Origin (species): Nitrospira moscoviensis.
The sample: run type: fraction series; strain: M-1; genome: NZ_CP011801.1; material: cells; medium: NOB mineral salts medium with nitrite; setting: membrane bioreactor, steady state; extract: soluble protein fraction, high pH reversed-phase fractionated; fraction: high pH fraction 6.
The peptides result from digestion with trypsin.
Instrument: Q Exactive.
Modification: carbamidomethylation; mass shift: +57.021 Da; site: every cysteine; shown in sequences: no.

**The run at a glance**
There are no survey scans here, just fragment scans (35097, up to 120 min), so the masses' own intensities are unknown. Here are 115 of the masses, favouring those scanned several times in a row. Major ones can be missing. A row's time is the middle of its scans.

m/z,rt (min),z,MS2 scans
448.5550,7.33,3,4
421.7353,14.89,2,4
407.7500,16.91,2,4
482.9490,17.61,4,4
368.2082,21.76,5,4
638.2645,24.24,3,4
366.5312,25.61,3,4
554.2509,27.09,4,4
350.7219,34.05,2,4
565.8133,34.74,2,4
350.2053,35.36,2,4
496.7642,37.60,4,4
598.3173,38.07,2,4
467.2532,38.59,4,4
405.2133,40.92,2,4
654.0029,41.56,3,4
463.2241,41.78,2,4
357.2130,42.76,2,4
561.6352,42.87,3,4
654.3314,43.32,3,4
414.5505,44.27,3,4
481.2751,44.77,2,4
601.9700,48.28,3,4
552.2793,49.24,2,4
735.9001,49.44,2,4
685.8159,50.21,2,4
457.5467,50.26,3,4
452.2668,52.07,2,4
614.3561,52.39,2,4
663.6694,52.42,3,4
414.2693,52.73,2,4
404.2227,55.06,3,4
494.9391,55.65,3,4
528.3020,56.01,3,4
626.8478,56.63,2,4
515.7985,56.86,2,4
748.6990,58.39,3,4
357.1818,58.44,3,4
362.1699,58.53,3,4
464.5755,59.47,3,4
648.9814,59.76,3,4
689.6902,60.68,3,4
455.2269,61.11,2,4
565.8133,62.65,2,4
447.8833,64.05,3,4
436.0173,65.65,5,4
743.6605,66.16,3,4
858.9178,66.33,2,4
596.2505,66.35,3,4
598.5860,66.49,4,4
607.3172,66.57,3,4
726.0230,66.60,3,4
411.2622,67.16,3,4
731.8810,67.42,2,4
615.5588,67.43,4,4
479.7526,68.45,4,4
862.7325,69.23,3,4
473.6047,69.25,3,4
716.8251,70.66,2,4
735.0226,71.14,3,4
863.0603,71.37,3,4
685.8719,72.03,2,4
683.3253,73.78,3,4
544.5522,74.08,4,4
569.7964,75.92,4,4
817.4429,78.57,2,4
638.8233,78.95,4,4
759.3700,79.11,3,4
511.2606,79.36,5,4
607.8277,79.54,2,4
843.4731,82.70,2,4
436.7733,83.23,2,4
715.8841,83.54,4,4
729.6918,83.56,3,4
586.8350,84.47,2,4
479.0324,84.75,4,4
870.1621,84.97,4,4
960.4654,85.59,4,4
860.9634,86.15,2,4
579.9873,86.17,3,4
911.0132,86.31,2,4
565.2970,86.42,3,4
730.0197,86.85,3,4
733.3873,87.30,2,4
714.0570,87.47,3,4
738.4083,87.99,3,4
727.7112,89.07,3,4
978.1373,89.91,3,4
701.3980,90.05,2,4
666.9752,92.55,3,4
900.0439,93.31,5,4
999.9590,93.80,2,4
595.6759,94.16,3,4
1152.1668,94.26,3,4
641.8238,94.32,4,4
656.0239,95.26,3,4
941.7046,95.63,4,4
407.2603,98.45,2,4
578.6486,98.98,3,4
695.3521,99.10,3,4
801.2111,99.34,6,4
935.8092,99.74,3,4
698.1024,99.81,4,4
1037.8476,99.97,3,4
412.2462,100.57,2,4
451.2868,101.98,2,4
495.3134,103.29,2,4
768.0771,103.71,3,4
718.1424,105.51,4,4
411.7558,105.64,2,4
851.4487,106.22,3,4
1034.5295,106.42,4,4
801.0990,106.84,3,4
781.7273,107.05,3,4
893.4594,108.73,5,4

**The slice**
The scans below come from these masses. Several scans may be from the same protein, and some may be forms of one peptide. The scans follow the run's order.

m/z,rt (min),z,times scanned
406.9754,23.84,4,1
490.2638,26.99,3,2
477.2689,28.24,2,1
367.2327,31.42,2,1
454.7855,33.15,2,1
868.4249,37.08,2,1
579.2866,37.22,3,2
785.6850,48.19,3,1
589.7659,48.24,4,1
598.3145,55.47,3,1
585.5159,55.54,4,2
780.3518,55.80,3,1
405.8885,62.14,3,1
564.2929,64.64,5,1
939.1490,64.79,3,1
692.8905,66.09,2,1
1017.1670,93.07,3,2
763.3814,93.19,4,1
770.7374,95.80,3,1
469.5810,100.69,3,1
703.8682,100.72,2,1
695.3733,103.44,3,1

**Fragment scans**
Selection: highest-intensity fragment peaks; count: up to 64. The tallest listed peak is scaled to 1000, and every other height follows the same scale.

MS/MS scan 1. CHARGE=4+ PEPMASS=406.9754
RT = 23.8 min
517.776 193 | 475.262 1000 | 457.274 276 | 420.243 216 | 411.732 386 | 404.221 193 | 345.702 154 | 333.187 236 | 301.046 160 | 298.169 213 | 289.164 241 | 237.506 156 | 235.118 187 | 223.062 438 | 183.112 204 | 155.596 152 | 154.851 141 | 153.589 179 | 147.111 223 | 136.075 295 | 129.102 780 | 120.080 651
Ions assigned:
333.19,y3
404.22,y4
475.26,y5
298.17,b5++
411.73,b7++
289.16,b5-H2O++
345.70,b6-H2O++
517.78,b9-NH3++
Peptide call: RLHTSLNQTVAATGR
Estimated probability: 0.90

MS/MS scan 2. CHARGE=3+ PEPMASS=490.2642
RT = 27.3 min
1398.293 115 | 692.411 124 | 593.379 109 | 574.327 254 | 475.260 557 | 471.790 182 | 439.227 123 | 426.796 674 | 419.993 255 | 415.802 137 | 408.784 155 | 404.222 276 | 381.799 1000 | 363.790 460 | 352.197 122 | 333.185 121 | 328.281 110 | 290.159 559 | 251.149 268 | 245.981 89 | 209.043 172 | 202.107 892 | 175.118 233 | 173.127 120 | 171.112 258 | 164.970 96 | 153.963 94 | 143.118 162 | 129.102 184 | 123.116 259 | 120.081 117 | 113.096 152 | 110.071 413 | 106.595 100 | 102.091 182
Relative to scan 1, the neutral mass is about 156.10 Da lighter. Recurring here: that scan's y3, y4 and y5.
Ions assigned:
175.12,y1
333.19,y3
404.22,y4
475.26,y5
574.33,y6
251.15,b2
352.20,b3
439.23,b4
110.07,Imm-H
Peptide call: LHTSLNQTVAATGR
Estimated probability: 0.99

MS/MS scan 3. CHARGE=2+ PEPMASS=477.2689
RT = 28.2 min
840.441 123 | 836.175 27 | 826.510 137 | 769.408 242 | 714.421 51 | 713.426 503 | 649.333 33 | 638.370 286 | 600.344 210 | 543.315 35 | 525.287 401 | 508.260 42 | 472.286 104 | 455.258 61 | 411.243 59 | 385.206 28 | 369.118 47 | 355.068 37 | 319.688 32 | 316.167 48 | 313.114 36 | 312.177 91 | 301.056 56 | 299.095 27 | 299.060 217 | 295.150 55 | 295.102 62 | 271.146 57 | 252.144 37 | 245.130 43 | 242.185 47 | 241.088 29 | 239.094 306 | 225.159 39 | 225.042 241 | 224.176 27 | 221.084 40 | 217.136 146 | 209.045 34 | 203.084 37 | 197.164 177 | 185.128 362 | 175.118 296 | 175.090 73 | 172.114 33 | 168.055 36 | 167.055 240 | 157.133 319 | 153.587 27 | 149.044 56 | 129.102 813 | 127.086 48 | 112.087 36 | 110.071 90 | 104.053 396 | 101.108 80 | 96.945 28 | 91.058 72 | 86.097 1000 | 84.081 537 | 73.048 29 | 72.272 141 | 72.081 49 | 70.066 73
Ions assigned:
175.12,y1
312.18,y2
411.24,y3
525.29,y4
638.37,y5
319.69,y5++
769.41,y6
385.21,y6++
840.44,y7
185.13,b2
316.17,b3
295.15,y2-NH3
508.26,y4-NH3
157.13,a2
175.09,int. AM-CO
203.08,int. AM
217.14,int. MI-CO
245.13,int. MI
72.08,Imm-V
86.10,Imm-L/I
104.05,Imm-M
110.07,Imm-H
112.09,Imm-R-NH3
Peptide call: LAMINVHR
Estimated probability: 0.99
Probably co-isolated: KILGAPSLR, charge 2, m/z 477.81; its peaks: b2 242.19, y4 472.29, y6 600.34, y7 713.43, y8 826.51

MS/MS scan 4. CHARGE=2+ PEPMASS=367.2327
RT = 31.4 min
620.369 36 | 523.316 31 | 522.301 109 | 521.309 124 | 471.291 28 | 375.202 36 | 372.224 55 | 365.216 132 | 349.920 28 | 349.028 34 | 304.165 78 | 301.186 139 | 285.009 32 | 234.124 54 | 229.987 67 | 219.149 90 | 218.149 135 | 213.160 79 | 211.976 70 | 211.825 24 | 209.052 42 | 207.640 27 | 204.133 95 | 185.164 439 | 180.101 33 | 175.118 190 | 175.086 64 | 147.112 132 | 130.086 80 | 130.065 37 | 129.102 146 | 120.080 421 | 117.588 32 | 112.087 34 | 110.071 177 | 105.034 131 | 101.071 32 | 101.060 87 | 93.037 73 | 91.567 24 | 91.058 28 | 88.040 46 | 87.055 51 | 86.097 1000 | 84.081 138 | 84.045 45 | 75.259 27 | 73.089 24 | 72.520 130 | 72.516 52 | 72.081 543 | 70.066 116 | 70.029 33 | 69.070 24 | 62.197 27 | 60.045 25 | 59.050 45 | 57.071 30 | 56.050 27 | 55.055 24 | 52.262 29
Ions assigned:
147.11,y1
218.15,y2
365.22,y3
521.31,y5
620.37,y6
213.16,b2
129.10,y1-H2O
130.09,y1-NH3
185.16,a2
304.17,int. GVF
375.20,int. GVFA
72.08,Imm-V
84.08,Imm-K-NH3
86.10,Imm-L/I
120.08,Imm-F
Peptide call: LVGVFAK
Estimated probability: 0.70

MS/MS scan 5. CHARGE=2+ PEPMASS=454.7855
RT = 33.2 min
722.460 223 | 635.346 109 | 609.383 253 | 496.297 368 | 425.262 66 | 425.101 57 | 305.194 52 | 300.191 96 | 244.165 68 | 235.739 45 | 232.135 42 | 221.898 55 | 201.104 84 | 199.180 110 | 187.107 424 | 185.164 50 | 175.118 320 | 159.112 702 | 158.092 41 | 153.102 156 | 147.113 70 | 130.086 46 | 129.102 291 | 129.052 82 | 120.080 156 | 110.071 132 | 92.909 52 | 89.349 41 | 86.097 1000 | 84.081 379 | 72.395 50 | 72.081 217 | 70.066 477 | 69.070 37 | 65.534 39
Ions assigned:
175.12,y1
425.26,y3
496.30,y4
609.38,y5
305.19,y5++
722.46,y6
187.11,b2
300.19,b3
158.09,y1-NH3
159.11,a2
72.08,Imm-V
86.10,Imm-L/I
110.07,Imm-H
Peptide call: SVLLALHR
Estimated probability: 0.99

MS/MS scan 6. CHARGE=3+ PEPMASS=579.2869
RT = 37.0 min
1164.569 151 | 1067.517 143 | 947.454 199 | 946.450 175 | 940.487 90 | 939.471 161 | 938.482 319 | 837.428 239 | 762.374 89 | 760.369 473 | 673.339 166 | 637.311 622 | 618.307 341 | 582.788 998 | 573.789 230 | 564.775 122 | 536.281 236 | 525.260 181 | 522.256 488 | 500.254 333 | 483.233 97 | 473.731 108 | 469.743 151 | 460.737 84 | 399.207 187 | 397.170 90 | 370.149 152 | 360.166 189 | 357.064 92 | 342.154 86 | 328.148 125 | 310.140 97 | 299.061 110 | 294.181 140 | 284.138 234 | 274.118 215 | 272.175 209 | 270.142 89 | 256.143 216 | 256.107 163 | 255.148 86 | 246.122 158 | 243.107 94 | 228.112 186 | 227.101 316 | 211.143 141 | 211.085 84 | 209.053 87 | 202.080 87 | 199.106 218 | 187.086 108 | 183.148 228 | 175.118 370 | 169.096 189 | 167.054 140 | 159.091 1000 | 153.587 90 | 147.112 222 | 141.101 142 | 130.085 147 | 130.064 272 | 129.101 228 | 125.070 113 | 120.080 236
Ions assigned:
175.12,y1
399.21,y3
500.25,y4
637.31,y5
837.43,y7
938.48,y8
469.74,y8++
1067.52,y9
1164.57,y10
582.79,y10++
618.31,y11++
202.08,b3
460.74,y8-H2O++
525.26,y9-H2O++
573.79,y10-H2O++
370.15,b4-H2O
483.23,b5-H2O
141.10,int. AP-CO
169.10,int. AP
199.11,int. PE-CO
227.10,int. PE
246.12,int. SW-CO
256.11,int. SW-H2O
274.12,int. SW
310.14,int. PET-H2O
328.15,int. PET
159.09,Imm-W
Peptide call: GGSWLAPETSLHTSHR
Estimated probability: 0.99

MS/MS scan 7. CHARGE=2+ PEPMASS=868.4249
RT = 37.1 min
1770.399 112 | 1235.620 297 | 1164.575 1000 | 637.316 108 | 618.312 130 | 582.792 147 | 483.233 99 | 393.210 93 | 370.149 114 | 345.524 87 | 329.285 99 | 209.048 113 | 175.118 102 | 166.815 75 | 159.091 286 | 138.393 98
Same neutral mass as scan 6, in a different charge state and at about the same time. The peaks in common include scan 6's y1, y5, y10, y10++ and y11++.
Ions assigned:
175.12,y1
637.32,y5
1164.58,y10
582.79,y10++
1235.62,y11
618.31,y11++
370.15,b4-H2O
483.23,b5-H2O
159.09,Imm-W
Peptide call: GGSWLAPETSLHTSHR
Estimated probability: 0.90

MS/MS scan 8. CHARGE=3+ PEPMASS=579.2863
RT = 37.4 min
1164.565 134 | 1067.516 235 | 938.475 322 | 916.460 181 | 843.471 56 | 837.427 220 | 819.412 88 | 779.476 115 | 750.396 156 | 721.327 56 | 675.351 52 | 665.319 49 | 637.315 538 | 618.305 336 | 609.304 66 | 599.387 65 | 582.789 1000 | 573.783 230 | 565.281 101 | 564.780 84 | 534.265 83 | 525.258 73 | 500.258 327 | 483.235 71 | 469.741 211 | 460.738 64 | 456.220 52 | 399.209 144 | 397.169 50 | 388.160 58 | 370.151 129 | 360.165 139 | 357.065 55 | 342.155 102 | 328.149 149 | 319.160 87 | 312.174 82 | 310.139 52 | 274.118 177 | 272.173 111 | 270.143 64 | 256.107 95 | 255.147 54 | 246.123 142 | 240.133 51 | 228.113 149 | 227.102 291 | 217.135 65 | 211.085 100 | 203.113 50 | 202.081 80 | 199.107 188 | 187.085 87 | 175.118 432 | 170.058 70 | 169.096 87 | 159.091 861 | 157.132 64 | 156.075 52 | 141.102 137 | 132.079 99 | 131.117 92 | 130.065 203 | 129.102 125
Same precursor as scan 6 and at about the same time. The peaks in common include scan 6's y5, y7, y8, y8++, y9, y10, y10++ and y11++.
Ions assigned:
175.12,y1
312.17,y2
399.21,y3
500.26,y4
637.32,y5
319.16,y5++
750.40,y6
837.43,y7
938.48,y8
469.74,y8++
1067.52,y9
534.27,y9++
1164.57,y10
582.79,y10++
618.31,y11++
202.08,b3
388.16,b4
819.41,y7-H2O
460.74,y8-H2O++
525.26,y9-H2O++
573.78,y10-H2O++
609.30,y11-H2O++
370.15,b4-H2O
483.24,b5-H2O
360.17,a4
141.10,int. AP-CO
169.10,int. AP
199.11,int. PE-CO
227.10,int. PE
246.12,int. SW-CO
256.11,int. SW-H2O
274.12,int. SW
310.14,int. PET-H2O
328.15,int. PET
665.32,int. PETSLH
159.09,Imm-W
Peptide call: GGSWLAPETSLHTSHR
Estimated probability: 0.99

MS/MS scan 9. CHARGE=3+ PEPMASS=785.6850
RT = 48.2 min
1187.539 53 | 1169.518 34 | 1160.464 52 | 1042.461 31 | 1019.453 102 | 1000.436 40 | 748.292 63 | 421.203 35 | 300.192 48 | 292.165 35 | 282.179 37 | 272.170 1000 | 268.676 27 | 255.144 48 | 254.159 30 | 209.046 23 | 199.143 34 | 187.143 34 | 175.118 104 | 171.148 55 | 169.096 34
Ions assigned:
175.12,y1
272.17,y2
1019.45,y8
1187.54,y10
292.17,b2
421.20,b3
254.16,y2-H2O
255.14,y2-NH3
1169.52,y10-H2O
169.10,int. PA
748.29,int. PAYWDD
Peptide call: YKEFM[Oxidation]SATGHPAPAYWDDPR
Estimated probability: 0.90

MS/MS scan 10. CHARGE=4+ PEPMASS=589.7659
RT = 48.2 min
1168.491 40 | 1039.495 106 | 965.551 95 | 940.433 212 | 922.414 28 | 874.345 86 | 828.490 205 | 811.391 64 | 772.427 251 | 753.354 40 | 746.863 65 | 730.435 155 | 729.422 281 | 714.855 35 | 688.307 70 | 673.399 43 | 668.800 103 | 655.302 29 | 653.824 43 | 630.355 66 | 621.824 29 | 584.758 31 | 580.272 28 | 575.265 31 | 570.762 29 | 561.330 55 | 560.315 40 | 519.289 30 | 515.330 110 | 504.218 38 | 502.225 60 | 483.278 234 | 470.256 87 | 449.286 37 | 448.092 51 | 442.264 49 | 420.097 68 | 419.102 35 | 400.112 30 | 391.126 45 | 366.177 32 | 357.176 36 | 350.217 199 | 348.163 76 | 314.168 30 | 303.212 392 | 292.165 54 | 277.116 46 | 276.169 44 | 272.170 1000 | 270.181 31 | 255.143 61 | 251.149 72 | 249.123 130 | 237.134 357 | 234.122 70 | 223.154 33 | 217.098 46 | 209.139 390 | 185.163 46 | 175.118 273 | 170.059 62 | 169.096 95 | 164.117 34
Ions assigned:
175.12,y1
272.17,y2
502.23,y4
688.31,y5
922.41,y7
292.17,b2
1168.49,b10
584.76,b10++
668.80,b12++
255.14,y2-NH3
Peptide call: YKEFM[Oxidation]SATGHPAPAYWDDPR picked at isotope +1
Estimated probability: 0.80

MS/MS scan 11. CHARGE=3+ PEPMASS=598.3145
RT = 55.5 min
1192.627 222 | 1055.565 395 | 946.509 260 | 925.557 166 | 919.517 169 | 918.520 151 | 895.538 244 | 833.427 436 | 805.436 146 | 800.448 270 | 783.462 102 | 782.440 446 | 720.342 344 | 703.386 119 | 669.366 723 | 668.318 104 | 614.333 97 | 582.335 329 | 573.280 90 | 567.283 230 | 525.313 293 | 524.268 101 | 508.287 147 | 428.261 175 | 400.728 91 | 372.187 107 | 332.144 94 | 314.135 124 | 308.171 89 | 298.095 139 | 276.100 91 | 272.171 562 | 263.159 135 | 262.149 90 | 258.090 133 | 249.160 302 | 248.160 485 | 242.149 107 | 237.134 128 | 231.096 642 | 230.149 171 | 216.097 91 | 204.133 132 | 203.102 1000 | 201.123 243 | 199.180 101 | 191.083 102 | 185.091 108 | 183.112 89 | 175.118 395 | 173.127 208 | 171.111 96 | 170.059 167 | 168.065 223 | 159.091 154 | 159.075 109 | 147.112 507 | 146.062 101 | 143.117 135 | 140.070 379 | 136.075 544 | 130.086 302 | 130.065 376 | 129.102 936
Ions assigned:
175.12,y1
428.26,y4
525.31,y5
263.16,y5++
582.34,y6
669.37,y7
895.54,y9
1055.57,y10
1192.63,y11
231.10,b2
332.14,b3
508.29,y5-NH3
314.14,b3-H2O
203.10,a2
308.17,int. AVH
Peptide call: TETVAVHCLLSGPPGVR
Estimated probability: 0.99

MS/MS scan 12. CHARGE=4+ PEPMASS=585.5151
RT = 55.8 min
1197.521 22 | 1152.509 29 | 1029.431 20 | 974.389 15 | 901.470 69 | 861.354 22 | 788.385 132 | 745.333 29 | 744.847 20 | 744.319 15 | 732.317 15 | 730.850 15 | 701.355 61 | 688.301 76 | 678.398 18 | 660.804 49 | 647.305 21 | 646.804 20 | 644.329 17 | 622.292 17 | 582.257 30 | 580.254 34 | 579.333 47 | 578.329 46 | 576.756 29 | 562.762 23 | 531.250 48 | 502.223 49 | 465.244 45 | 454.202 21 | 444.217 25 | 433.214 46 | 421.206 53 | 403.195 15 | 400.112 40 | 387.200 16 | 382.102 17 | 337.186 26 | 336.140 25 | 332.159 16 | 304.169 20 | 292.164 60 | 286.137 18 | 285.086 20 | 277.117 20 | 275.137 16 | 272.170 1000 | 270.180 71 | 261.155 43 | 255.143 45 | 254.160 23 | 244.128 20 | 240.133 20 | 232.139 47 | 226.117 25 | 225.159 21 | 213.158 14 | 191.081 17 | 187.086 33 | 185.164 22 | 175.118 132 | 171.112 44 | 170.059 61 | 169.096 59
Compared with scan 9, the neutral mass is about 16.00 Da lighter. Shared peaks include scan 9's b2, b3, y1 and y2.
Ions assigned:
175.12,y1
272.17,y2
387.20,y3
502.22,y4
688.30,y5
292.16,b2
421.21,b3
1152.51,b10
576.76,b10++
660.80,b12++
744.85,b14++
254.16,y2-H2O
255.14,y2-NH3
336.14,y5-NH3++
275.14,b2-NH3
403.20,b3-H2O
169.10,int. PA
240.13,int. APA
277.12,int. EF
332.16,int. PAY
337.19,int. PAPA
Peptide call: YKEFMSATGHPAPAYWDDPR
Estimated probability: 0.99
Probably co-isolated: GLVLSGLSPDGR, charge 2, m/z 585.83; its peaks: b2 171.11, y2 232.14, b3 270.18, y4 444.22, y5 531.25, y6 644.33, y7 701.36, y8 788.39, y9 901.47

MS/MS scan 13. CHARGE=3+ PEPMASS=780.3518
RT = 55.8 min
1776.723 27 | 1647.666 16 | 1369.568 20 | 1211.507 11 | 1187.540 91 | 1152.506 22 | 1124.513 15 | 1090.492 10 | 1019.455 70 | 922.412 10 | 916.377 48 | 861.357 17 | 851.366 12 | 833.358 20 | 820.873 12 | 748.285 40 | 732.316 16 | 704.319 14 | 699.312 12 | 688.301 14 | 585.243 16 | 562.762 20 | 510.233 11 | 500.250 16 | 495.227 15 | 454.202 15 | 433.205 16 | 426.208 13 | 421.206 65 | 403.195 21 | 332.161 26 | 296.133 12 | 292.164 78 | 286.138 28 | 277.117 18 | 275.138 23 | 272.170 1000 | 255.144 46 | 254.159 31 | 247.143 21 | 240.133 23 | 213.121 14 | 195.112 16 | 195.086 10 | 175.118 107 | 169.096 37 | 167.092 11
Same neutral mass as scan 12, at another charge and at about the same time. Shared peaks include scan 12's b2, b3, b10, y1, y2 and y5.
Ions assigned:
175.12,y1
272.17,y2
688.30,y5
851.37,y6
922.41,y7
1019.46,y8
510.23,y8++
1090.49,y9
1187.54,y10
820.87,y15++
292.16,b2
421.21,b3
699.31,b5
1152.51,b10
254.16,y2-H2O
255.14,y2-NH3
833.36,y6-H2O
275.14,b2-NH3
403.20,b3-H2O
1124.51,a10
167.09,int. GH-CO
169.10,int. PA
195.09,int. GH
240.13,int. APA
277.12,int. EF
296.13,int. TGH
332.16,int. PAY
500.25,int. PAPAY
Peptide call: YKEFMSATGHPAPAYWDDPR
Estimated probability: 0.99

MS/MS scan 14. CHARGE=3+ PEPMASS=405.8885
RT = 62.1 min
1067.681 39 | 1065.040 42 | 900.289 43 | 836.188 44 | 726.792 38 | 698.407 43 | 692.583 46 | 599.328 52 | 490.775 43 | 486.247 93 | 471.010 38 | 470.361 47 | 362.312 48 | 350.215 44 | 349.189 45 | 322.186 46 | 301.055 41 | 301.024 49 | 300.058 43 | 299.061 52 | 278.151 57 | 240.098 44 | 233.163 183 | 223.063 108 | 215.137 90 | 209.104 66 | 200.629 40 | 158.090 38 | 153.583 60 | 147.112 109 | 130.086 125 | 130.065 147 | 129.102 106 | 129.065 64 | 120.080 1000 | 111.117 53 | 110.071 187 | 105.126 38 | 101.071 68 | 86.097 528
Ions assigned:
147.11,y1
278.15,y2
349.19,y3
486.25,y4
599.33,y5
129.10,y1-H2O
130.09,y1-NH3
233.16,a2
209.10,int. HA
322.19,int. LHA
350.22,int. VLH
86.10,Imm-L/I
101.07,Imm-Q
110.07,Imm-H
120.08,Imm-F
Peptide call: FLEQVLHAMK
Estimated probability: 0.99

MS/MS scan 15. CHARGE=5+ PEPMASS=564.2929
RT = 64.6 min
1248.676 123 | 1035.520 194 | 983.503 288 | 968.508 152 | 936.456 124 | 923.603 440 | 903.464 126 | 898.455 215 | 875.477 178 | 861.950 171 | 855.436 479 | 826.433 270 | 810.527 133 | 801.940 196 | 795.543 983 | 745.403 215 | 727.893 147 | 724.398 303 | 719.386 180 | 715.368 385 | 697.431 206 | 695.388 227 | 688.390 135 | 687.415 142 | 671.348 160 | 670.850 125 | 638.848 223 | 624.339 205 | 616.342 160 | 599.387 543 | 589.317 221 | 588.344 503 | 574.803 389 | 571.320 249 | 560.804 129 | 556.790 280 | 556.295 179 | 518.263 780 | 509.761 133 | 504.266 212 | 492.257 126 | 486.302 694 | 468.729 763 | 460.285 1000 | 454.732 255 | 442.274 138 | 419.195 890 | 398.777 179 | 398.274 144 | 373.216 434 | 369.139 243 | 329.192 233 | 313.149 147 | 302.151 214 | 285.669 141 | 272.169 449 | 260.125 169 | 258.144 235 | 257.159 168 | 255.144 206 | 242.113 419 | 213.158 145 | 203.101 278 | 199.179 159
Ions assigned:
272.17,y2
373.22,y3
486.30,y4
599.39,y5
419.20,b8++
936.46,b9
468.73,b9++
1035.52,b10
518.26,b10++
574.80,b11++
624.34,b12++
255.14,y2-NH3
Peptide call: KAEQAGHDVVIVTSDKDMYQLLTPR picked at isotope +3
Estimated probability: 0.85

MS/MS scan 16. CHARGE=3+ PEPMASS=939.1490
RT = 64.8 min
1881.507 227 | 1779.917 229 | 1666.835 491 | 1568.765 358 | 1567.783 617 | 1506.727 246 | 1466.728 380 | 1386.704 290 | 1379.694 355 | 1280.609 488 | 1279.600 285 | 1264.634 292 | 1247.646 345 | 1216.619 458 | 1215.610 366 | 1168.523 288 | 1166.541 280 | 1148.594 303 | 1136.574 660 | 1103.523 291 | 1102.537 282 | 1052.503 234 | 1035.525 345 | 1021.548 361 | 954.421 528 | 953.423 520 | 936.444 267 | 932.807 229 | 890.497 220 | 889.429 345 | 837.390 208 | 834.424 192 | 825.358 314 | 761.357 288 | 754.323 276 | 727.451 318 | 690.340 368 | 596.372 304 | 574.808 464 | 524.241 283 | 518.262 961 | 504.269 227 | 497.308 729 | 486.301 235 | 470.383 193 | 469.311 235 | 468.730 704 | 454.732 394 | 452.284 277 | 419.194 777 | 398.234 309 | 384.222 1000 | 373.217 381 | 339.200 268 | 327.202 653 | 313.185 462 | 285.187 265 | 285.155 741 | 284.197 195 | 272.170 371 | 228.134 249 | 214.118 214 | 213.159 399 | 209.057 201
Ions assigned:
272.17,y2
373.22,y3
486.30,y4
727.45,y6
890.50,y7
1021.55,y8
1136.57,y9
1379.69,y11
690.34,y11++
1466.73,y12
1567.78,y13
1666.84,y14
1779.92,y15
837.39,b8
419.19,b8++
936.44,b9
468.73,b9++
1035.53,b10
518.26,b10++
1148.59,b11
574.81,b11++
1247.65,y10-NH3
932.81,precursor-H2O+++
Peptide call: KAEQAGHDVVIVTSDKDMYQLLTPR picked at isotope +1
Estimated probability: 0.99

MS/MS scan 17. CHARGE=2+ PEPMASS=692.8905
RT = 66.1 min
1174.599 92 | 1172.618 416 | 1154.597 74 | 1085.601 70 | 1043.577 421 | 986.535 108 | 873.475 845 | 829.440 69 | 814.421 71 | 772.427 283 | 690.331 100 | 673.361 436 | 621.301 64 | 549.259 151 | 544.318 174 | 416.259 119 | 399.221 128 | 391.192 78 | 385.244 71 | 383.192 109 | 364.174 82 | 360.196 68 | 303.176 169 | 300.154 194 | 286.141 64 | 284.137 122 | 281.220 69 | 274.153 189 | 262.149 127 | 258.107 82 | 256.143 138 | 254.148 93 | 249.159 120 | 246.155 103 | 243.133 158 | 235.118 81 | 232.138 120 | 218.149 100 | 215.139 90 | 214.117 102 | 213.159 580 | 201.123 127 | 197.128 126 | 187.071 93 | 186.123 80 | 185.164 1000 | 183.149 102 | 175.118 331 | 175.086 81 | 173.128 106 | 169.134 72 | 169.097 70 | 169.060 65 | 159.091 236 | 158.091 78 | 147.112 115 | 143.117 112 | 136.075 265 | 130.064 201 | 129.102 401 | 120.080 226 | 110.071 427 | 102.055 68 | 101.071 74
Ions assigned:
175.12,y1
232.14,y2
303.18,y3
416.26,y4
544.32,y5
673.36,y6
772.43,y7
873.48,y8
1043.58,y10
1172.62,y11
213.16,b2
399.22,b4
158.09,y1-NH3
185.16,a2
169.06,int. EG-H2O
173.13,int. TV-CO
187.07,int. EG
197.13,int. IT-H2O
201.12,int. TV
215.14,int. IT
243.13,int. LE
258.11,int. EQ
300.15,int. LEG
101.07,Imm-Q
102.06,Imm-E
Peptide call: VLEGITVEQLAGR
Estimated probability: 0.99

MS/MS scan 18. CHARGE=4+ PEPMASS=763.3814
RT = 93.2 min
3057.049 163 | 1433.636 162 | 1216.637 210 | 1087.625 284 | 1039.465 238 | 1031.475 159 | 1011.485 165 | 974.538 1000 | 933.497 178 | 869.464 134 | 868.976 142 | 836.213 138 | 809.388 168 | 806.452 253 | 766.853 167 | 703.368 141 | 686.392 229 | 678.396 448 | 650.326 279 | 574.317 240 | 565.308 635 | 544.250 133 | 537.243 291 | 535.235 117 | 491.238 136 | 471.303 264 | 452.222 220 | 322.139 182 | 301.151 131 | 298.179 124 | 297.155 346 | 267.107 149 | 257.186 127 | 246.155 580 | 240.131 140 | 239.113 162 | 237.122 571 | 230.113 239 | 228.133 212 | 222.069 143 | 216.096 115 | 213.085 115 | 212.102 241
Ions assigned:
452.22,y3
565.31,y4
678.40,y5
806.45,y6
974.54,y8
1087.63,y9
868.98,y15++
322.14,b3
297.16,int. PAQ
Peptide call: TGYSTDEDTLTQLAAQHELPAQILNYR picked at isotope +2
Estimated probability: 0.70
Alternatives: TGYSTDEDTLTQ[Deamidated]LAAQHELPAQILNYR picked at isotope +1 0.10; TGYSTDEDTLTQLAAQ[Deamidated]HELPAQILNYR picked at isotope +1 0.10

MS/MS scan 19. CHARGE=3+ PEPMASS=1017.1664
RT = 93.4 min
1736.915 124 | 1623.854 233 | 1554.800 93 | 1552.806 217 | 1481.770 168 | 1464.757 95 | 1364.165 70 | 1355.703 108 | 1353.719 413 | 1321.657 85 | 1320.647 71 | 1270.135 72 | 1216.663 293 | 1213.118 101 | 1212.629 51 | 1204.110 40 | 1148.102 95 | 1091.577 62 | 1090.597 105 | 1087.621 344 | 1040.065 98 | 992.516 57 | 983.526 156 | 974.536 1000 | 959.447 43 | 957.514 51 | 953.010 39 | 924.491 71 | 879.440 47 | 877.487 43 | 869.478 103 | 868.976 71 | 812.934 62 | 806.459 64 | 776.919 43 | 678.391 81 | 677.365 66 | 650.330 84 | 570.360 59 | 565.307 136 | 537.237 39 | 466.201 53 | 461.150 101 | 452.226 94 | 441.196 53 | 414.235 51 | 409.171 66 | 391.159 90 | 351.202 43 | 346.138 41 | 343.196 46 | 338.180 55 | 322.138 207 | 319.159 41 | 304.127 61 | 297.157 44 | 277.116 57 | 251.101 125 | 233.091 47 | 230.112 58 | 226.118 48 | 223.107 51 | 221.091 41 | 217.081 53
Ions assigned:
338.18,y2
452.23,y3
565.31,y4
678.39,y5
806.46,y6
877.49,y7
974.54,y8
1087.62,y9
1216.66,y10
1353.72,y11
677.37,y11++
1481.77,y12
1552.81,y13
776.92,y13++
1623.85,y14
1736.92,y15
868.98,y15++
983.53,y17++
1040.07,y18++
1090.60,y19++
1148.10,y20++
1212.63,y21++
1270.14,y22++
1320.65,y23++
1364.17,y24++
322.14,b3
409.17,b4
957.51,y8-NH3
1464.76,y12-NH3
924.49,y16-NH3++
1204.11,y21-NH3++
304.13,b3-H2O
391.16,b4-H2O
217.08,int. TD
221.09,int. GY
223.11,int. YS-CO
230.11,int. TQ
233.09,int. YS-H2O
251.10,int. YS
297.16,int. PAQ
343.20,int. LTQ
414.24,int. TQLA
461.15,int. TDED
466.20,int. AQHE
869.48,y15++ isotope
Peptide call: TGYSTDEDTLTQLAAQHELPAQILNYR picked at isotope +1
Estimated probability: 0.99

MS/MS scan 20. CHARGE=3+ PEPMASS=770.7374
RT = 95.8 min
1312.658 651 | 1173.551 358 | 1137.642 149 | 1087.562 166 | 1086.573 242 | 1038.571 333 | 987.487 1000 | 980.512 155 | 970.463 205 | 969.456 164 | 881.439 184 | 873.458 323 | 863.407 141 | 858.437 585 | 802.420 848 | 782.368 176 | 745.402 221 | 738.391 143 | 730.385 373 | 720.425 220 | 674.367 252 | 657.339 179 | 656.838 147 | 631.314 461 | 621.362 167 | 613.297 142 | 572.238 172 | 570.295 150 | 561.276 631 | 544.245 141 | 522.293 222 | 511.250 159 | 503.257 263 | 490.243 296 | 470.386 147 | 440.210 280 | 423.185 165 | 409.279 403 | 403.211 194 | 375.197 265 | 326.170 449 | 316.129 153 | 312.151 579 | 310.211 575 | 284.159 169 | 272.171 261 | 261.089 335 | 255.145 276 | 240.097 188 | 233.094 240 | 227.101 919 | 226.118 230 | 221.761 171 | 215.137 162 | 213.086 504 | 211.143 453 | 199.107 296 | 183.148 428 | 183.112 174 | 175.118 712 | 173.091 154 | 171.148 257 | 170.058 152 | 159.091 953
Ions assigned:
175.12,y1
375.20,y3
503.26,y4
631.31,y5
730.39,y6
858.44,y7
987.49,y8
1173.55,y9
173.09,b2
1038.57,b10
1137.64,b11
613.30,y5-H2O
969.46,y8-H2O
970.46,y8-NH3
284.16,b3-NH3
255.15,b5-H2O++
159.09,Imm-W
Peptide call: ATKPELLLGDVWEQVQQAER
Estimated probability: 0.99

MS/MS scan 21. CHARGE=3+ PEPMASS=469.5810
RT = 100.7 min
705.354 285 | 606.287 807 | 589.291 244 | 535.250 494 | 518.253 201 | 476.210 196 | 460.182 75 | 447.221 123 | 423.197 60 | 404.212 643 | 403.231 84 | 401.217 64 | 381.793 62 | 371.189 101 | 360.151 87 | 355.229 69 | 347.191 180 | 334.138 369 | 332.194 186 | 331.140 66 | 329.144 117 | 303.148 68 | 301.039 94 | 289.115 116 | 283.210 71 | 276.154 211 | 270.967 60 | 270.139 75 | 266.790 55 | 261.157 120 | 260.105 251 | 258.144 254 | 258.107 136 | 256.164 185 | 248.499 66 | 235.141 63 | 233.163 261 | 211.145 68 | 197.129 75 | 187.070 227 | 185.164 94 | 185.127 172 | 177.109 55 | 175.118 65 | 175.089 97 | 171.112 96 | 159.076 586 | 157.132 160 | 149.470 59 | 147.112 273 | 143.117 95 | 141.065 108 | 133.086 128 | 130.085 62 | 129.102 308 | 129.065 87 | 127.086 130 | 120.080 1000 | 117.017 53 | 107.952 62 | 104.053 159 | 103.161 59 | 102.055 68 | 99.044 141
Ions assigned:
147.11,y1
276.15,y2
347.19,y3
404.21,y4
535.25,y5
606.29,y6
705.35,y7
187.07,b2
334.14,b3
447.22,b4
518.25,b5
589.29,b6
129.10,y1-H2O
130.09,y1-NH3
258.14,y2-H2O
159.08,a2
129.07,int. GA
143.12,int. VA-CO
157.13,int. IA-CO
171.11,int. VA
185.13,int. IA
233.16,int. FI-CO
256.16,int. IAA
258.11,int. GAE
260.11,int. AMG
261.16,int. FI
331.14,int. AMGA
332.19,int. AFI
355.23,int. AALV
403.23,int. AFIA
102.06,Imm-E
104.05,Imm-M
120.08,Imm-F
Peptide call: DAFIAALVAMGAEK
Estimated probability: 0.99

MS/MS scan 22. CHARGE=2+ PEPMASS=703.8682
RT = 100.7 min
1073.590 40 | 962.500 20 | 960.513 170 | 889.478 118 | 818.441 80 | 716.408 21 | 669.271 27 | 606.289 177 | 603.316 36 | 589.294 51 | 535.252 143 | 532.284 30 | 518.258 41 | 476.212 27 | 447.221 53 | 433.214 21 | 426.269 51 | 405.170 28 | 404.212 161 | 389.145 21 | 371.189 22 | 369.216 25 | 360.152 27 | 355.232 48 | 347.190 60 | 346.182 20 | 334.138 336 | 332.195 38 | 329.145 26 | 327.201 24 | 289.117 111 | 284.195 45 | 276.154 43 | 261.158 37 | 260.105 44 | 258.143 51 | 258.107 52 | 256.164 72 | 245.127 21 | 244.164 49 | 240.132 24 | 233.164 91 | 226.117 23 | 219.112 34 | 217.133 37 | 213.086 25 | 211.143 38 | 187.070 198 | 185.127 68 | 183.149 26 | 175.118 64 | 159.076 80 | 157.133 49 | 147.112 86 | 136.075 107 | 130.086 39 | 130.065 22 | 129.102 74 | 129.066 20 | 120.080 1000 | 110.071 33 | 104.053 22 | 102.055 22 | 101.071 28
Same neutral mass as scan 21, in a different charge state and at about the same time. Shared peaks include that scan's b5, b6, y1, y2, y3, y4, y5 and y6.
Ions assigned:
147.11,y1
276.15,y2
347.19,y3
404.21,y4
535.25,y5
606.29,y6
818.44,y8
889.48,y9
960.51,y10
1073.59,y11
187.07,b2
334.14,b3
447.22,b4
518.26,b5
589.29,b6
129.10,y1-H2O
130.09,y1-NH3
258.14,y2-H2O
159.08,a2
101.07,int. GA-CO
129.07,int. GA
157.13,int. IA-CO
185.13,int. IA
219.11,int. AF
233.16,int. FI-CO
256.16,int. IAA
258.11,int. GAE
260.11,int. AMG
261.16,int. FI
284.20,int. ALV
332.20,int. AFI
355.23,int. AALV
389.15,int. MGAE
102.06,Imm-E
104.05,Imm-M
120.08,Imm-F
Peptide call: DAFIAALVAMGAEK
Estimated probability: 0.99

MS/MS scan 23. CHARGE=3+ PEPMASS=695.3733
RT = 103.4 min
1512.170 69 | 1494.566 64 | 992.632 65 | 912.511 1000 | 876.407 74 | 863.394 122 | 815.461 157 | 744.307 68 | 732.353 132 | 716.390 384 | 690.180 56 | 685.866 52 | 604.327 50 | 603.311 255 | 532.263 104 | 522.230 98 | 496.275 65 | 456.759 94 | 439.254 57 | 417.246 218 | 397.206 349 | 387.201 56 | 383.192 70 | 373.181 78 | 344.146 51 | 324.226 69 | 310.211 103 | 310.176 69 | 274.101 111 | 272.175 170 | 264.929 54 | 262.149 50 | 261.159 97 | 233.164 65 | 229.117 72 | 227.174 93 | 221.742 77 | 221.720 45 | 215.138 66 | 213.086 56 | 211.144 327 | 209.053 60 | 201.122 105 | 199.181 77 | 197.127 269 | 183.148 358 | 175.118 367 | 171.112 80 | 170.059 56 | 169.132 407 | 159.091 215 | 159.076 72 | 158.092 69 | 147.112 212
Ions assigned:
175.12,y1
417.25,y3
716.39,y6
815.46,y7
912.51,y8
456.76,y8++
261.16,b2
603.31,b5
732.35,b6
863.39,b7
158.09,y1-NH3
233.16,a2
310.21,int. PLV
344.15,int. DVE
496.28,int. PVLAD
Peptide call: LFQDVEMPLVPVLADIER
Estimated probability: 0.99

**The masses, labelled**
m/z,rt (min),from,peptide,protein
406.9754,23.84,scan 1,RLHTSLNQTVAATGR,polA
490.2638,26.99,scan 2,LHTSLNQTVAATGR,polA
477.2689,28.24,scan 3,LAMINVHR,polA
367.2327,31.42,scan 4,LVGVFAK (uncertain),"polA, if the peptide is right"
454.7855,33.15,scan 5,SVLLALHR,polA
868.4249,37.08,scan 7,GGSWLAPETSLHTSHR,Sulfatase-modifying factor enzyme-like domain-containing protein (A0A0K2G7I8)
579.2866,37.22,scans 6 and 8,GGSWLAPETSLHTSHR,Sulfatase-modifying factor enzyme-like domain-containing protein (A0A0K2G7I8)
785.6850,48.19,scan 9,YKEFM[Oxidation]SATGHPAPAYWDDPR,Sulfatase-modifying factor enzyme-like domain-containing protein (A0A0K2G7I8)
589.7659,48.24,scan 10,YKEFM[Oxidation]SATGHPAPAYWDDPR picked at isotope +1 (uncertain),"Sulfatase-modifying factor enzyme-like domain-containing protein (A0A0K2G7I8), if the peptide is right"
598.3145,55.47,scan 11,TETVAVHCLLSGPPGVR,polA
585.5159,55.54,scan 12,YKEFMSATGHPAPAYWDDPR,Sulfatase-modifying factor enzyme-like domain-containing protein (A0A0K2G7I8)
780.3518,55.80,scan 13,YKEFMSATGHPAPAYWDDPR,Sulfatase-modifying factor enzyme-like domain-containing protein (A0A0K2G7I8)
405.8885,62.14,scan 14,FLEQVLHAMK,"Putative HTH-type transcriptional regulator, rrf2 family (A0A0K2G719)"
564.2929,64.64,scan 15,KAEQAGHDVVIVTSDKDMYQLLTPR picked at isotope +3,polA
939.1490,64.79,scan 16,KAEQAGHDVVIVTSDKDMYQLLTPR picked at isotope +1,polA
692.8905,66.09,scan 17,VLEGITVEQLAGR,"Putative HTH-type transcriptional regulator, rrf2 family (A0A0K2G719)"
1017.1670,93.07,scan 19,TGYSTDEDTLTQLAAQHELPAQILNYR picked at isotope +1,polA
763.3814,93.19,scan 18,TGYSTDEDTLTQLAAQHELPAQILNYR picked at isotope +2 (uncertain),polA
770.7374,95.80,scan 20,ATKPELLLGDVWEQVQQAER,"Putative HTH-type transcriptional regulator, rrf2 family (A0A0K2G719)"
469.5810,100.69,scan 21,DAFIAALVAMGAEK,Sulfatase-modifying factor enzyme-like domain-containing protein (A0A0K2G7I8)
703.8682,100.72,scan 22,DAFIAALVAMGAEK,Sulfatase-modifying factor enzyme-like domain-containing protein (A0A0K2G7I8)
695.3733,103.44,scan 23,LFQDVEMPLVPVLADIER,polA

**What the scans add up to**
- Scans 1, 2, 3, 5, 11, 15, 16, 18, 19 and 23: 8 peptides of DNA polymerase I (polA, A0A0K2GIU7). These scans cover residues 119-143, 313-329, 375-382, 472-489, 551-577, 600-614 and 804-811 of its 878 residues. Scan 4 may belong here too.
- Scans 6, 7, 8, 9, 12, 13, 21 and 22: 3 peptides of Sulfatase-modifying factor enzyme-like domain-containing protein (NITMOv2_0132, A0A0K2G7I8). These scans cover residues 75-94, 223-238 and 273-286 of its 321 residues. Scan 10 may belong here too.
- Scans 14, 17 and 20: 3 peptides of Putative HTH-type transcriptional regulator, rrf2 family (NITMOv2_0333, A0A0K2G719). These scans cover residues 41-50, 102-121 and 123-135 of its 149 residues.